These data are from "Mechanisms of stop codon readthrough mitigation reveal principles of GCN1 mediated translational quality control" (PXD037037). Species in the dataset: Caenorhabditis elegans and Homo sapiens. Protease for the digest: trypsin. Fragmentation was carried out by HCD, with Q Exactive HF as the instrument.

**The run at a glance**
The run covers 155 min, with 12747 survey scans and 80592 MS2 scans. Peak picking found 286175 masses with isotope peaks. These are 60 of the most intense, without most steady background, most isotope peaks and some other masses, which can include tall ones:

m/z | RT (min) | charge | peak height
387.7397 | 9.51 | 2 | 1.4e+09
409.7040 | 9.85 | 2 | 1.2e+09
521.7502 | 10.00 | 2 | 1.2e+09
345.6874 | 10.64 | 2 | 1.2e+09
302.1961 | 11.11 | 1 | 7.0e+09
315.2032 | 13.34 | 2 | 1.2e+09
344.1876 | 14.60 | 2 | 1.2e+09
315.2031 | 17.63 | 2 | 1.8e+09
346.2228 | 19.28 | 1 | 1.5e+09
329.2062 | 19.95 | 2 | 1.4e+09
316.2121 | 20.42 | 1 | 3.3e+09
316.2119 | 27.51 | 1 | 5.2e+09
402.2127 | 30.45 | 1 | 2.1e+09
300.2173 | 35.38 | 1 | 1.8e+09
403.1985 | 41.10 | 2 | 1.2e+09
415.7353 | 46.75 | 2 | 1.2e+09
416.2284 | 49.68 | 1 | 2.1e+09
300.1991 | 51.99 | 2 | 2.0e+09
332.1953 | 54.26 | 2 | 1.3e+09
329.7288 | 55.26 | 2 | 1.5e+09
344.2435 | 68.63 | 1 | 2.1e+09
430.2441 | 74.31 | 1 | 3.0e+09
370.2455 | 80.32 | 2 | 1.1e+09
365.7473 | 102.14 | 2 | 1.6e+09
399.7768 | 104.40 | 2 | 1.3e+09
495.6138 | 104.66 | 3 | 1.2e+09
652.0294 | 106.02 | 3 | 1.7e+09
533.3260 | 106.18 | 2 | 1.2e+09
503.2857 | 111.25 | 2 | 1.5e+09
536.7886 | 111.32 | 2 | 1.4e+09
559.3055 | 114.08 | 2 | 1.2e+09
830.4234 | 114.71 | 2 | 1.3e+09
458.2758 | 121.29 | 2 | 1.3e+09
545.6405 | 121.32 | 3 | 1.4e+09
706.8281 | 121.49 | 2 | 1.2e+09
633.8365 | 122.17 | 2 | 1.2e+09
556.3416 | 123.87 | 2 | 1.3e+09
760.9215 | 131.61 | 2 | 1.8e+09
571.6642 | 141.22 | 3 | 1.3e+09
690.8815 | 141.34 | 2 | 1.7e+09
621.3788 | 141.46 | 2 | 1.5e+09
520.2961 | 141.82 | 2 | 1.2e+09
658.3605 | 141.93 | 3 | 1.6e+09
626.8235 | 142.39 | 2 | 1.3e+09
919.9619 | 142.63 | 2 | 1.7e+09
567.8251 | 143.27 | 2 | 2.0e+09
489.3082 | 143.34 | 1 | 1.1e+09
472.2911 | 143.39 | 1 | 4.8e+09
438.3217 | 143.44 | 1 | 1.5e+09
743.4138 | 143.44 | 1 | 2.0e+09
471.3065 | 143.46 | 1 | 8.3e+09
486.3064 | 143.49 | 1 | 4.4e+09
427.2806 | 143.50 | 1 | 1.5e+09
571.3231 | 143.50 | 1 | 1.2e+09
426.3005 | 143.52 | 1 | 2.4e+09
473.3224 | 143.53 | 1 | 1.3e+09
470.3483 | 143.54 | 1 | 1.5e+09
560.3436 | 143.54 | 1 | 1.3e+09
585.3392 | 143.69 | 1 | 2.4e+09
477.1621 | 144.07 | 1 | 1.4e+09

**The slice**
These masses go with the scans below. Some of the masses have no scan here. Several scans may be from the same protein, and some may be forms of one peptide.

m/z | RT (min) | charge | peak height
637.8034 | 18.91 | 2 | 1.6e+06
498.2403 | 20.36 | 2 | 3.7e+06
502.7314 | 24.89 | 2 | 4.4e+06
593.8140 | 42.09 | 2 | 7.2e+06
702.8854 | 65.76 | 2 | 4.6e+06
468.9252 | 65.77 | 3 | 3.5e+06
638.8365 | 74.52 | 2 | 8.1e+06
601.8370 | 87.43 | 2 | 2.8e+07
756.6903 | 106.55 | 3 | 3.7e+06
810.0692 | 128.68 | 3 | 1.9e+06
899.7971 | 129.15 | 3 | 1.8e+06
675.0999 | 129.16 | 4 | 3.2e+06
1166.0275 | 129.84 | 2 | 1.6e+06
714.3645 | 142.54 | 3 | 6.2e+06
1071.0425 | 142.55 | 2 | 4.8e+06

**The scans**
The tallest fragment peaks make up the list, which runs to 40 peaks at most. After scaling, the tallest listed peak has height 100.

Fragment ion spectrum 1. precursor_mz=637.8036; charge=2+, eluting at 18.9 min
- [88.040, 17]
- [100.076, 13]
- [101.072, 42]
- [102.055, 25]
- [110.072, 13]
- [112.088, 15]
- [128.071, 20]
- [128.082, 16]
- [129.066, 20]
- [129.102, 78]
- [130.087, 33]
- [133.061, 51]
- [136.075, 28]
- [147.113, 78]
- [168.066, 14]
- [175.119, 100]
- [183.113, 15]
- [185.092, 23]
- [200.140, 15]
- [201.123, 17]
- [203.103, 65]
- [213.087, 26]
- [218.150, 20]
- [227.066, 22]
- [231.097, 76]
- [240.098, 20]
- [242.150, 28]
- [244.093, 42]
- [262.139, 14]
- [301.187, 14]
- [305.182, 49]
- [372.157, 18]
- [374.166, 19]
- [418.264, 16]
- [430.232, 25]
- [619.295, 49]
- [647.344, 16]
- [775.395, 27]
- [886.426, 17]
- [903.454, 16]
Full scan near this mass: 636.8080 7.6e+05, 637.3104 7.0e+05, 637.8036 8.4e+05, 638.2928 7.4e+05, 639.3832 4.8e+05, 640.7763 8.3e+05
Annotation:
| m/z | ion |
|---|---|
| 147.113 | y1 +K |
| 218.150 | y2 +A |
| 305.182 | y3 +S |
| 418.264 | y4 +L |
| 775.395 | y7 +NDQ |
| 903.454 | y8 +Q |
| 244.093 | b2 +DQ |
| 129.102 | y1-H2O |
| 130.087 | y1-NH3 |
| 200.140 | y2-H2O |
| 201.123 | y2-NH3 |
| 886.426 | y8-NH3 |
| 227.066 | b2-NH3 |
| 88.040 | a1 |
| 101.072 | imm Q |
Candidate sequences: {"DQQQNDQLSAK": "almost certain, 99%"}
From: Uncharacterized protein F44B9.2 (F44B9.2, P34423)

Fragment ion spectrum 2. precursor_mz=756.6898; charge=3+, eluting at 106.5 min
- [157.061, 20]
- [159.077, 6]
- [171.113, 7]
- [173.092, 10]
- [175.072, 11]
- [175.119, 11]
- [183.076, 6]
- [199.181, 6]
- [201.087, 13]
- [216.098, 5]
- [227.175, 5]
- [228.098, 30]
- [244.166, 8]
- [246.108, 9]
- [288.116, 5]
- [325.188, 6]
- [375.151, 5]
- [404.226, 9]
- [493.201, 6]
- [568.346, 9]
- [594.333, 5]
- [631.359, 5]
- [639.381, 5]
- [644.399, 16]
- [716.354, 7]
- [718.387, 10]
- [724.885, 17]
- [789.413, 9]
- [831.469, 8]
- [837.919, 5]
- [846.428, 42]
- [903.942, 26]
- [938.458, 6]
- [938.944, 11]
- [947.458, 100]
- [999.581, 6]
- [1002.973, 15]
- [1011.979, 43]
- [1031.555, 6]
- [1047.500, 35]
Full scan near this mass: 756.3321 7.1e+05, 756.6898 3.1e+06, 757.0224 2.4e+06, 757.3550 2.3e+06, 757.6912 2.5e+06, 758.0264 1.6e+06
Annotation:
| m/z | ion |
|---|---|
| 175.119 | y1 +R |
| 404.226 | y4 +ASA |
| 631.359 | y6 +NI |
| 718.387 | y7 +S |
| 831.469 | y8 +L |
| 1031.555 | y10 +AE |
| 594.333 | y11(2+) +R |
| 724.885 | y13(2+) +NF |
| 789.413 | y14(2+) +E |
| 846.428 | y15(2+) +N |
| 903.942 | y16(2+) +D |
| 947.458 | y17(2+) +S |
| 1011.979 | y18(2+) +E |
| 1047.500 | y19(2+) +A |
| 175.072 | b2 +SS |
| 246.108 | b3 +A |
| 375.151 | b4 +E |
| 837.919 | y15-NH3(2+) |
| 938.458 | y17-H2O(2+) |
| 938.944 | y17-NH3(2+) |
| 1002.973 | y18-H2O(2+) |
| 157.061 | b2-H2O |
| 228.098 | b3-H2O |
| 159.077 | internal SA |
| 173.092 | internal AE-CO |
| 183.076 | internal AE-H2O |
| 201.087 | internal AE |
Candidate sequences: {"SSAESDNENFRAELSNIASAR": "almost certain, 99%"}
From: Non-muscle myosin heavy chain II (nmy-2, Q22869)

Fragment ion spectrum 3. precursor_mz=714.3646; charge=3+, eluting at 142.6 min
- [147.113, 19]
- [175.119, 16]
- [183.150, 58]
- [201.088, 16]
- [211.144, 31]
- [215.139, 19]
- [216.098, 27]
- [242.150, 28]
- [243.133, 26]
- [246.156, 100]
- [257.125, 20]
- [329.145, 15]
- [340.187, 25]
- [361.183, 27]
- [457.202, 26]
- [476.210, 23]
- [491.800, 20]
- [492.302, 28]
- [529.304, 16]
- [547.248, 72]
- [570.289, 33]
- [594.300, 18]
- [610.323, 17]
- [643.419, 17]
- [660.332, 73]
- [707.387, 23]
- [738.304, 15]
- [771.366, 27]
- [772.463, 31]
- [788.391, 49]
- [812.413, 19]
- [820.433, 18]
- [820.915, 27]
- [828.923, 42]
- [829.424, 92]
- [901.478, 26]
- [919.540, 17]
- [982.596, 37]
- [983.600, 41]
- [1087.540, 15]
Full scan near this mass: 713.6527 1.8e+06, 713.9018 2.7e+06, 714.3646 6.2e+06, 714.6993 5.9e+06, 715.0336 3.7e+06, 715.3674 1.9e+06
Annotation:
| m/z | ion |
|---|---|
| 175.119 | y1 +R |
| 246.156 | y2 +A |
| 361.183 | y3 +D |
| 476.210 | y4 +D |
| 547.248 | y5 +A |
| 660.332 | y6 +L |
| 788.391 | y7 +Q |
| 901.478 | y8 +L |
| 1087.540 | y10 +DA |
| 201.088 | b2 +AE |
| 329.145 | b3 +Q |
| 457.202 | b4 +Q |
| 570.289 | b5 +I |
| 812.413 | b7 +IE |
| 771.366 | y7-NH3 |
| 215.139 | internal IE-CO |
| 242.150 | internal QI |
| 243.133 | internal IE |
| 257.125 | internal QQ |
Candidate sequences: {"AEQQIIELEDALQLADDAR": "almost certain, 99%"}
From: Non-muscle myosin heavy chain II (nmy-2, Q22869)
Likely co-fragmented peptide: NTIQHILVHIENEDIVPLEAAQLLK/4 at m/z 713.40, with y1 147.113, b2 216.098, b5 594.300, b6 707.387, y7 772.463, b8 919.540, y9 982.596

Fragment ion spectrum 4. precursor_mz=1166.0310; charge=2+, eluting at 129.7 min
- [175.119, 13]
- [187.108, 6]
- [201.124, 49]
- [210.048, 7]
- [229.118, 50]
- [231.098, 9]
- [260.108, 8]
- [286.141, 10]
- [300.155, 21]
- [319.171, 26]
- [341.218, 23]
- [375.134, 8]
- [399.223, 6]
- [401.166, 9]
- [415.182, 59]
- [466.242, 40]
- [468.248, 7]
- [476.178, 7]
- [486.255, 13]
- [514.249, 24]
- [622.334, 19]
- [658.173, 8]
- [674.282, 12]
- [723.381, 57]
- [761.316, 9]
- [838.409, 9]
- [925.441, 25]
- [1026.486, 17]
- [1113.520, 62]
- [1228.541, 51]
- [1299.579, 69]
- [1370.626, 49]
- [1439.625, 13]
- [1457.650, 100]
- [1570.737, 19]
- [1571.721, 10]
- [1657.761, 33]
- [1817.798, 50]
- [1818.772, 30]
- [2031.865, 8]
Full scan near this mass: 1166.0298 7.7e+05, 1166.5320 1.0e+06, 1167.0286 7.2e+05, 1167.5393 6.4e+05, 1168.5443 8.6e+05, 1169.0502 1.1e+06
Annotation:
| m/z | ion |
|---|---|
| 175.119 | y1 +R |
| 319.171 | y3 +GS |
| 466.242 | y4 +F |
| 622.334 | y6 +GV |
| 723.381 | y7 +T |
| 838.409 | y8 +D |
| 925.441 | y9 +S |
| 1026.486 | y10 +T |
| 1113.520 | y11 +S |
| 1228.541 | y12 +D |
| 1299.579 | y13 +A |
| 1370.626 | y14 +A |
| 1457.650 | y15 +S |
| 1570.737 | y16 +L |
| 1657.761 | y17 +S |
| 1817.798 | y18 +C[+57.0215] |
| 2031.865 | y20 +DV |
| 229.118 | b2 +DI |
| 300.155 | b3 +A |
| 415.182 | b4 +D |
| 514.249 | b5 +V |
| 674.282 | b6 +C[+57.0215] |
| 761.316 | b7 +S |
| 1439.625 | y15-H2O |
| 201.124 | a2 |
| 486.255 | a5 |
| 260.108 | internal VC[+57.0215] |
| 286.141 | internal ADV |
| 375.134 | internal DVC[+57.0215] |
| 399.223 | internal IADV |
Candidate sequences: {"DIADVC[+57.0215]SLSAADSTSDTGVFGSR": "almost certain, 99%"}
From: Non-muscle myosin heavy chain II (nmy-2, Q22869)

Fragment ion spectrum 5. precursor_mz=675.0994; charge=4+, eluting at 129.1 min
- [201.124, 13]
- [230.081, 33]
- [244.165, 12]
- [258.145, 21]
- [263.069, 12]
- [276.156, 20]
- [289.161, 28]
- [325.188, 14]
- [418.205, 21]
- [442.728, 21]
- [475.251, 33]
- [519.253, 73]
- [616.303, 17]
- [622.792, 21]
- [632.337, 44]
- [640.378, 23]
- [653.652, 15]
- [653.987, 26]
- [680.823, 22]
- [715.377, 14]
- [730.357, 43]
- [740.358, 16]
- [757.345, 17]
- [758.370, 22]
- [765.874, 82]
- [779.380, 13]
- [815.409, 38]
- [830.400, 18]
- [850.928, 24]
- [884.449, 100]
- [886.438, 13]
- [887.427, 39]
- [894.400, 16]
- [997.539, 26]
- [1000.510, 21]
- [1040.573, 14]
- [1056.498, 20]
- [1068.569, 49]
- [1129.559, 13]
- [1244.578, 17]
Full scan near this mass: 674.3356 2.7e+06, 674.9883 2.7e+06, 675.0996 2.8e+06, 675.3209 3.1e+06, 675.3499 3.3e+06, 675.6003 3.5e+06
Annotation:
| m/z | ion |
|---|---|
| 276.156 | y2 +EK |
| 475.251 | y4 +AQ |
| 616.303 | y11(2+) |
| 680.823 | y12(2+) +E |
| 730.357 | y13(2+) +V |
| 765.874 | y14(2+) +A |
| 815.409 | y15(2+) +V |
| 850.928 | y16(2+) +A |
| 640.378 | b5 |
| 884.449 | b7 +ED |
| 442.728 | b7(2+) |
| 997.539 | b8 +L |
| 1068.569 | b9 +A |
| 258.145 | y2-H2O |
| 1040.573 | a9 |
Candidate sequences: {"IRQLEEDLAVAVEARDDALDAQEK": "highly likely, 90%"}
From: Non-muscle myosin heavy chain II (nmy-2, Q22869)

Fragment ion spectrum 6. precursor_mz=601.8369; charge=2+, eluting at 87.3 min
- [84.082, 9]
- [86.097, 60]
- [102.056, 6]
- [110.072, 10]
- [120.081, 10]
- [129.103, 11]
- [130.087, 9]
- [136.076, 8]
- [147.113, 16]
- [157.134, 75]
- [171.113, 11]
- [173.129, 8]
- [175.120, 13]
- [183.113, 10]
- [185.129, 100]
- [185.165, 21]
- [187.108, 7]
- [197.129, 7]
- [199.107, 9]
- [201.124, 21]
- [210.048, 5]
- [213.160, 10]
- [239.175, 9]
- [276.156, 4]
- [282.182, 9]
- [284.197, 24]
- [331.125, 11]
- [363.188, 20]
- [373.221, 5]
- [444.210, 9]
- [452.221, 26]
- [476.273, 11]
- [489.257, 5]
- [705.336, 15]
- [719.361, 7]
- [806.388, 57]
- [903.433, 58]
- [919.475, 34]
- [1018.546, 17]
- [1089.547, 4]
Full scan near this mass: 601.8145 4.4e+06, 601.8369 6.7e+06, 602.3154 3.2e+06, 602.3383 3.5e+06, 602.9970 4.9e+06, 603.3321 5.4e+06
Annotation:
| m/z | ion |
|---|---|
| 147.113 | y1 +K |
| 276.156 | y2 +E |
| 363.188 | y3 +S |
| 476.273 | y4 +L |
| 719.361 | y6 +NE |
| 806.388 | y7 +S |
| 919.475 | y8 +L |
| 1018.546 | y9 +V |
| 185.129 | b2 +AL |
| 284.197 | b3 +V |
| 129.103 | y1-H2O |
| 130.087 | y1-NH3 |
| 157.134 | a2 |
| 173.129 | internal LS-CO |
| 183.113 | internal LS-H2O |
| 185.165 | internal LV-CO |
| 201.124 | internal LS |
| 213.160 | internal LV |
| 331.125 | internal SNE |
| 444.210 | internal LSNE |
| 84.082 | imm K-NH3 |
| 86.097 | imm L/I |
| 102.056 | imm E |
Candidate sequences: {"ALVLSNELSEK": "almost certain, 99%"}
From: Non-muscle myosin heavy chain II (nmy-2, Q22869)

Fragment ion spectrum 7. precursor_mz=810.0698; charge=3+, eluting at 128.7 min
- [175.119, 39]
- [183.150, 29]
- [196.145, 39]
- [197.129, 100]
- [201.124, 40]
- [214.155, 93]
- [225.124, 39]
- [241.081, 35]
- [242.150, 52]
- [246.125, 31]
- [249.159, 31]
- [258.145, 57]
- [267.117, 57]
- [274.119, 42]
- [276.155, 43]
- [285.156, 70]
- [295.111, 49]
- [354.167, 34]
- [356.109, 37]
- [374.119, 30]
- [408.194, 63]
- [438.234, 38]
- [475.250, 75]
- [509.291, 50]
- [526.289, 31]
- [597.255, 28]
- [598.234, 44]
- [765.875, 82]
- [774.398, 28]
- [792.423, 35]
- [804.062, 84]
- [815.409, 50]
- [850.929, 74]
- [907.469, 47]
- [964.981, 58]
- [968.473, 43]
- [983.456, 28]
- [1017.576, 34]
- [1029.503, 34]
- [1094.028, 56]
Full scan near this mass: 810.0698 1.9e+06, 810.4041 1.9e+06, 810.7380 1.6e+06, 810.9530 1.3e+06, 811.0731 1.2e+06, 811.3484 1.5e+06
Compared with scan 5, the neutral mass is about 269.18 Da lighter. Shared peaks include scan 5's y2, y4, y14(2+), y15(2+) and y16(2+).
Annotation:
| m/z | ion |
|---|---|
| 276.155 | y2 +EK |
| 475.250 | y4 +AQ |
| 774.398 | y7 +ALD |
| 765.875 | y14(2+) |
| 815.409 | y15(2+) +V |
| 850.929 | y16(2+) +A |
| 907.469 | y17(2+) +L |
| 964.981 | y18(2+) +D |
| 1029.503 | y19(2+) +E |
| 1094.028 | y20(2+) +E |
| 242.150 | b2 +QL |
| 258.145 | y2-H2O |
| 225.124 | b2-NH3 |
| 354.167 | b3-NH3 |
| 597.255 | b5-H2O |
| 598.234 | b5-NH3 |
| 968.473 | b18-H2O(2+) |
| 214.155 | a2 |
| 804.062 | p-H2O(3+) |
| 356.109 | internal EED-H2O |
| 374.119 | internal EED |
Candidate sequences: {"QLEEDLAVAVEARDDALDAQEK": "highly likely, 90%"}
From: Non-muscle myosin heavy chain II (nmy-2, Q22869)

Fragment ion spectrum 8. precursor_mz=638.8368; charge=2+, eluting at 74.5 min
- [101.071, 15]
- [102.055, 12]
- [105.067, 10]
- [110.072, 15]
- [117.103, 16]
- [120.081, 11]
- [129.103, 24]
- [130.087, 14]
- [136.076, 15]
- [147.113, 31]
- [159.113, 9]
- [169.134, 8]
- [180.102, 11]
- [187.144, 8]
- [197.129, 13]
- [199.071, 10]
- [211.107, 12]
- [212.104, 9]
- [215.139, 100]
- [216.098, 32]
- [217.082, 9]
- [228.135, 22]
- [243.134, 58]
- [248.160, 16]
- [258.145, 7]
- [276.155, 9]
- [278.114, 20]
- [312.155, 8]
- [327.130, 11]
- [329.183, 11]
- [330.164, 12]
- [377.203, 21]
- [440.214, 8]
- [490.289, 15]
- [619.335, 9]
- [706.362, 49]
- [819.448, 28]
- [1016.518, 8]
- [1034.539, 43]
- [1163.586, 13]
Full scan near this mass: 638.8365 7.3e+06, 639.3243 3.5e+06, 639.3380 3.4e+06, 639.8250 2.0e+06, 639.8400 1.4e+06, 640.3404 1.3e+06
Annotation:
| m/z | ion |
|---|---|
| 147.113 | y1 +K |
| 276.155 | y2 +E |
| 377.203 | y3 +T |
| 490.289 | y4 +L |
| 619.335 | y5 +E |
| 706.362 | y6 +S |
| 819.448 | y7 +I |
| 1034.539 | y9 +SQ |
| 1163.586 | y10 +E |
| 243.134 | b2 +IE |
| 330.164 | b3 +S |
| 129.103 | y1-H2O |
| 130.087 | y1-NH3 |
| 258.145 | y2-H2O |
| 1016.518 | y9-H2O |
| 312.155 | b3-H2O |
| 440.214 | b4-H2O |
| 215.139 | a2 |
| 199.071 | internal ES-H2O |
| 216.098 | internal SQ |
| 217.082 | internal ES |
| 329.183 | internal SQI |
| 101.071 | imm Q |
| 102.055 | imm E |
Candidate sequences: {"IESQISELTEK": "almost certain, 99%"}
From: Non-muscle myosin heavy chain II (nmy-2, Q22869)

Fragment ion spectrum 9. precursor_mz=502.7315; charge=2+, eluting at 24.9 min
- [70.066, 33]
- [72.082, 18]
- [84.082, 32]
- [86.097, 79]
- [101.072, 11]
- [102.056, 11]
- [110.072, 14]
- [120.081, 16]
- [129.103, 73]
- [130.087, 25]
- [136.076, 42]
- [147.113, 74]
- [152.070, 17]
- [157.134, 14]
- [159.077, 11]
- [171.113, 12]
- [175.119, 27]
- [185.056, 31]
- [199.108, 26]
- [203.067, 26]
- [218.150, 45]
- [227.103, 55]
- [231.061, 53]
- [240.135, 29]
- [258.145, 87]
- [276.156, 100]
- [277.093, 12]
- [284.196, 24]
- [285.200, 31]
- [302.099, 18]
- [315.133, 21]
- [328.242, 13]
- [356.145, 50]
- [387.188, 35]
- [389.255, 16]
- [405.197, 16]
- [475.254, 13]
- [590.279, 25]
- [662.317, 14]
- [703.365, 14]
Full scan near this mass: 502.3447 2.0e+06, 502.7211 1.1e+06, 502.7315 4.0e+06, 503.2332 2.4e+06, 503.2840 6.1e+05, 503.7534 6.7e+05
Annotation:
| m/z | ion |
|---|---|
| 147.113 | y1 +K |
| 276.156 | y2 +E |
| 475.254 | y4 +AQ |
| 590.279 | y5 +D |
| 703.365 | y6 +L |
| 231.061 | b2 +DD |
| 302.099 | b3 +A |
| 129.103 | y1-H2O |
| 130.087 | y1-NH3 |
| 258.145 | y2-H2O |
| 387.188 | y3-NH3 |
| 203.067 | a2 |
| 315.133 | internal DAQ |
| 84.082 | imm K-NH3 |
| 86.097 | imm L/I |
| 101.072 | imm Q |
| 102.056 | imm E |
Candidate sequences: {"DDALDAQEK": "almost certain, 99%"}
From: Non-muscle myosin heavy chain II (nmy-2, Q22869)

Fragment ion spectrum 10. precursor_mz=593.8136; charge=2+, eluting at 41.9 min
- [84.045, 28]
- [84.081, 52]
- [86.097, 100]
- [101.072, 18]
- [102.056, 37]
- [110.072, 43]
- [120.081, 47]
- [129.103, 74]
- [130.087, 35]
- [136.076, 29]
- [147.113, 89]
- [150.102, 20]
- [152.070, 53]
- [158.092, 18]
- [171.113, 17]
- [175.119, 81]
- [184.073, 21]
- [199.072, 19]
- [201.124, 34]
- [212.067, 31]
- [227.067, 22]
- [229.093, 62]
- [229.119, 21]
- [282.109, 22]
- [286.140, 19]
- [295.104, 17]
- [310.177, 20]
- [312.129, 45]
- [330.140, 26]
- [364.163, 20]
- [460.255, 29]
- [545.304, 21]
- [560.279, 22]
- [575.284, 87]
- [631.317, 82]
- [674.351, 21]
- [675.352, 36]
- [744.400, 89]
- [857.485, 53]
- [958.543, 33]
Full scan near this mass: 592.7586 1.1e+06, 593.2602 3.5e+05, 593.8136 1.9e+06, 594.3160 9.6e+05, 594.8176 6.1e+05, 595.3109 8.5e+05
Annotation:
| m/z | ion |
|---|---|
| 175.119 | y1 +R |
| 560.279 | y4 +QQE |
| 631.317 | y5 +A |
| 744.400 | y6 +L |
| 857.485 | y7 +L |
| 229.093 | b2 +NN |
| 330.140 | b3 +T |
| 158.092 | y1-NH3 |
| 212.067 | b2-NH3 |
| 312.129 | b3-H2O |
| 84.045 | imm E-H2O |
| 86.097 | imm L/I |
| 101.072 | imm Q |
| 102.056 | imm E |
Candidate sequences: {"NNTLLAQQER": "almost certain, 99%"}
From: Non-muscle myosin heavy chain II (nmy-2, Q22869)

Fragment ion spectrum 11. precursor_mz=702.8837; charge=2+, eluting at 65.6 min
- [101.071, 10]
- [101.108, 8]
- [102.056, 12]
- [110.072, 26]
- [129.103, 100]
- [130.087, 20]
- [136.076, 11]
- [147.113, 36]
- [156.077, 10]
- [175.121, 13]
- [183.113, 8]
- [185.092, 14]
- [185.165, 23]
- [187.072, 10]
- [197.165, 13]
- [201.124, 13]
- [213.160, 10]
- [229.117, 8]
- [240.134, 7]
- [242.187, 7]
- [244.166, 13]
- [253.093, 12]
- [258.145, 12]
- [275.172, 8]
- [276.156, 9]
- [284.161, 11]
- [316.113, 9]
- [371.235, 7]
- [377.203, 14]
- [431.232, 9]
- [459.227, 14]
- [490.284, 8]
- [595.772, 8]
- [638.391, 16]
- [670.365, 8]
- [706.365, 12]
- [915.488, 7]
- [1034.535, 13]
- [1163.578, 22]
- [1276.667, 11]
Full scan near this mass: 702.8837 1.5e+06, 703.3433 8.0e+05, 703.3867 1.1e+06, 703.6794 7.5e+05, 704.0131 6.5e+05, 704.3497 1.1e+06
Relative to scan 8, this peptide measures about 128.09 Da heavier. Recurring here: scan 8's y1, y2, y3, y4, y6, y9 and y10.
Annotation:
| m/z | ion |
|---|---|
| 147.113 | y1 +K |
| 276.156 | y2 +E |
| 377.203 | y3 +T |
| 490.284 | y4 +L |
| 706.365 | y6 +SE |
| 1034.535 | y9 +SQI |
| 1163.578 | y10 +E |
| 1276.667 | y11 +I |
| 242.187 | b2 +KI |
| 915.488 | b8 |
| 129.103 | y1-H2O |
| 130.087 | y1-NH3 |
| 258.145 | y2-H2O |
| 101.108 | a1 |
| 101.071 | imm Q |
| 102.056 | imm E |
Candidate sequences: {"KIESQISELTEK": "almost certain, 99%"}
From: Non-muscle myosin heavy chain II (nmy-2, Q22869)

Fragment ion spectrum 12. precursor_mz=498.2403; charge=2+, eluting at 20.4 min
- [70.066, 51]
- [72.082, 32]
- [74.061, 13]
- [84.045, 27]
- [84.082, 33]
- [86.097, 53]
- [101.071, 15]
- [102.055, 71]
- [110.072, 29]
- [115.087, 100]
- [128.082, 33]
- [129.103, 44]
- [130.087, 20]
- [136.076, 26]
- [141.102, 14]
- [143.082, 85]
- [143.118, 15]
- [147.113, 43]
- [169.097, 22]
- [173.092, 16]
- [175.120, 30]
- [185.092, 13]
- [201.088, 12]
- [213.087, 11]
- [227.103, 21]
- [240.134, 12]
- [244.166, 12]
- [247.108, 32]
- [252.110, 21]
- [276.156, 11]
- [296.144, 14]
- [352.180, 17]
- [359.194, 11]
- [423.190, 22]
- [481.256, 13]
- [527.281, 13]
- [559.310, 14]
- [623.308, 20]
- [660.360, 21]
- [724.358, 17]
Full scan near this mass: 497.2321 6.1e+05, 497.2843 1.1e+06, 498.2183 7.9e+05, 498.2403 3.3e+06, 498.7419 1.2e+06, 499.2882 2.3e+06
Annotation:
| m/z | ion |
|---|---|
| 147.113 | y1 +K |
| 276.156 | y2 +E |
| 423.190 | y3 +M[+15.9949] |
| 623.308 | y5 +SL |
| 724.358 | y6 +T |
| 143.082 | b2 +AA |
| 129.103 | y1-H2O |
| 130.087 | y1-NH3 |
| 359.194 | y3-CH4SO |
| 559.310 | y5-CH4SO |
| 660.360 | y6-CH4SO |
| 115.087 | a2 |
| 74.061 | imm T |
| 84.045 | imm E-H2O |
| 84.082 | imm K-NH3 |
| 86.097 | imm L/I |
| 102.055 | imm E |
Candidate sequences: {"AAETSLM[+15.9949]EK": "almost certain, 99%"}
From: Non-muscle myosin heavy chain II (nmy-2, Q22869)

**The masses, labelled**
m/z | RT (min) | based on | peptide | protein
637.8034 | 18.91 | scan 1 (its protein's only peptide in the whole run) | DQQQNDQLSAK | F44B9.2 (rests on one peptide)
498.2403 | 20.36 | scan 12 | AAETSLM[+15.9949]EK | nmy-2
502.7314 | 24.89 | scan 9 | DDALDAQEK | nmy-2
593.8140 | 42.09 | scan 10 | NNTLLAQQER | nmy-2
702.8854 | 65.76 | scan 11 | KIESQISELTEK | nmy-2
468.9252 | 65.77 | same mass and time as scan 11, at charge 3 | KIESQISELTEK | nmy-2
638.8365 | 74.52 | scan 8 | IESQISELTEK | nmy-2
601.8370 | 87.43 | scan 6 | ALVLSNELSEK | nmy-2
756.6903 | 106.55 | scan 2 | SSAESDNENFRAELSNIASAR | nmy-2
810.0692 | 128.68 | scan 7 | QLEEDLAVAVEARDDALDAQEK | nmy-2
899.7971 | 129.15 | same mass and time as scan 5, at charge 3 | IRQLEEDLAVAVEARDDALDAQEK | nmy-2
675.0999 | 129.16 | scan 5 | IRQLEEDLAVAVEARDDALDAQEK | nmy-2
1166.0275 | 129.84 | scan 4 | DIADVC[+57.0215]SLSAADSTSDTGVFGSR | nmy-2
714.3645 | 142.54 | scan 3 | AEQQIIELEDALQLADDAR | nmy-2
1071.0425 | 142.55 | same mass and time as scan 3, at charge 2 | AEQQIIELEDALQLADDAR | nmy-2

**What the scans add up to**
- Scans 2, 3, 4, 5, 6, 7, 8, 9, 10, 11 and 12: 11 peptides of Non-muscle myosin heavy chain II (nmy-2, Q22869). These scans cover residues 630-652, 1237-1257, 1266-1274, 1348-1371, 1470-1479, 1493-1503, 1552-1570 and 1629-1640 of its 2003 residues.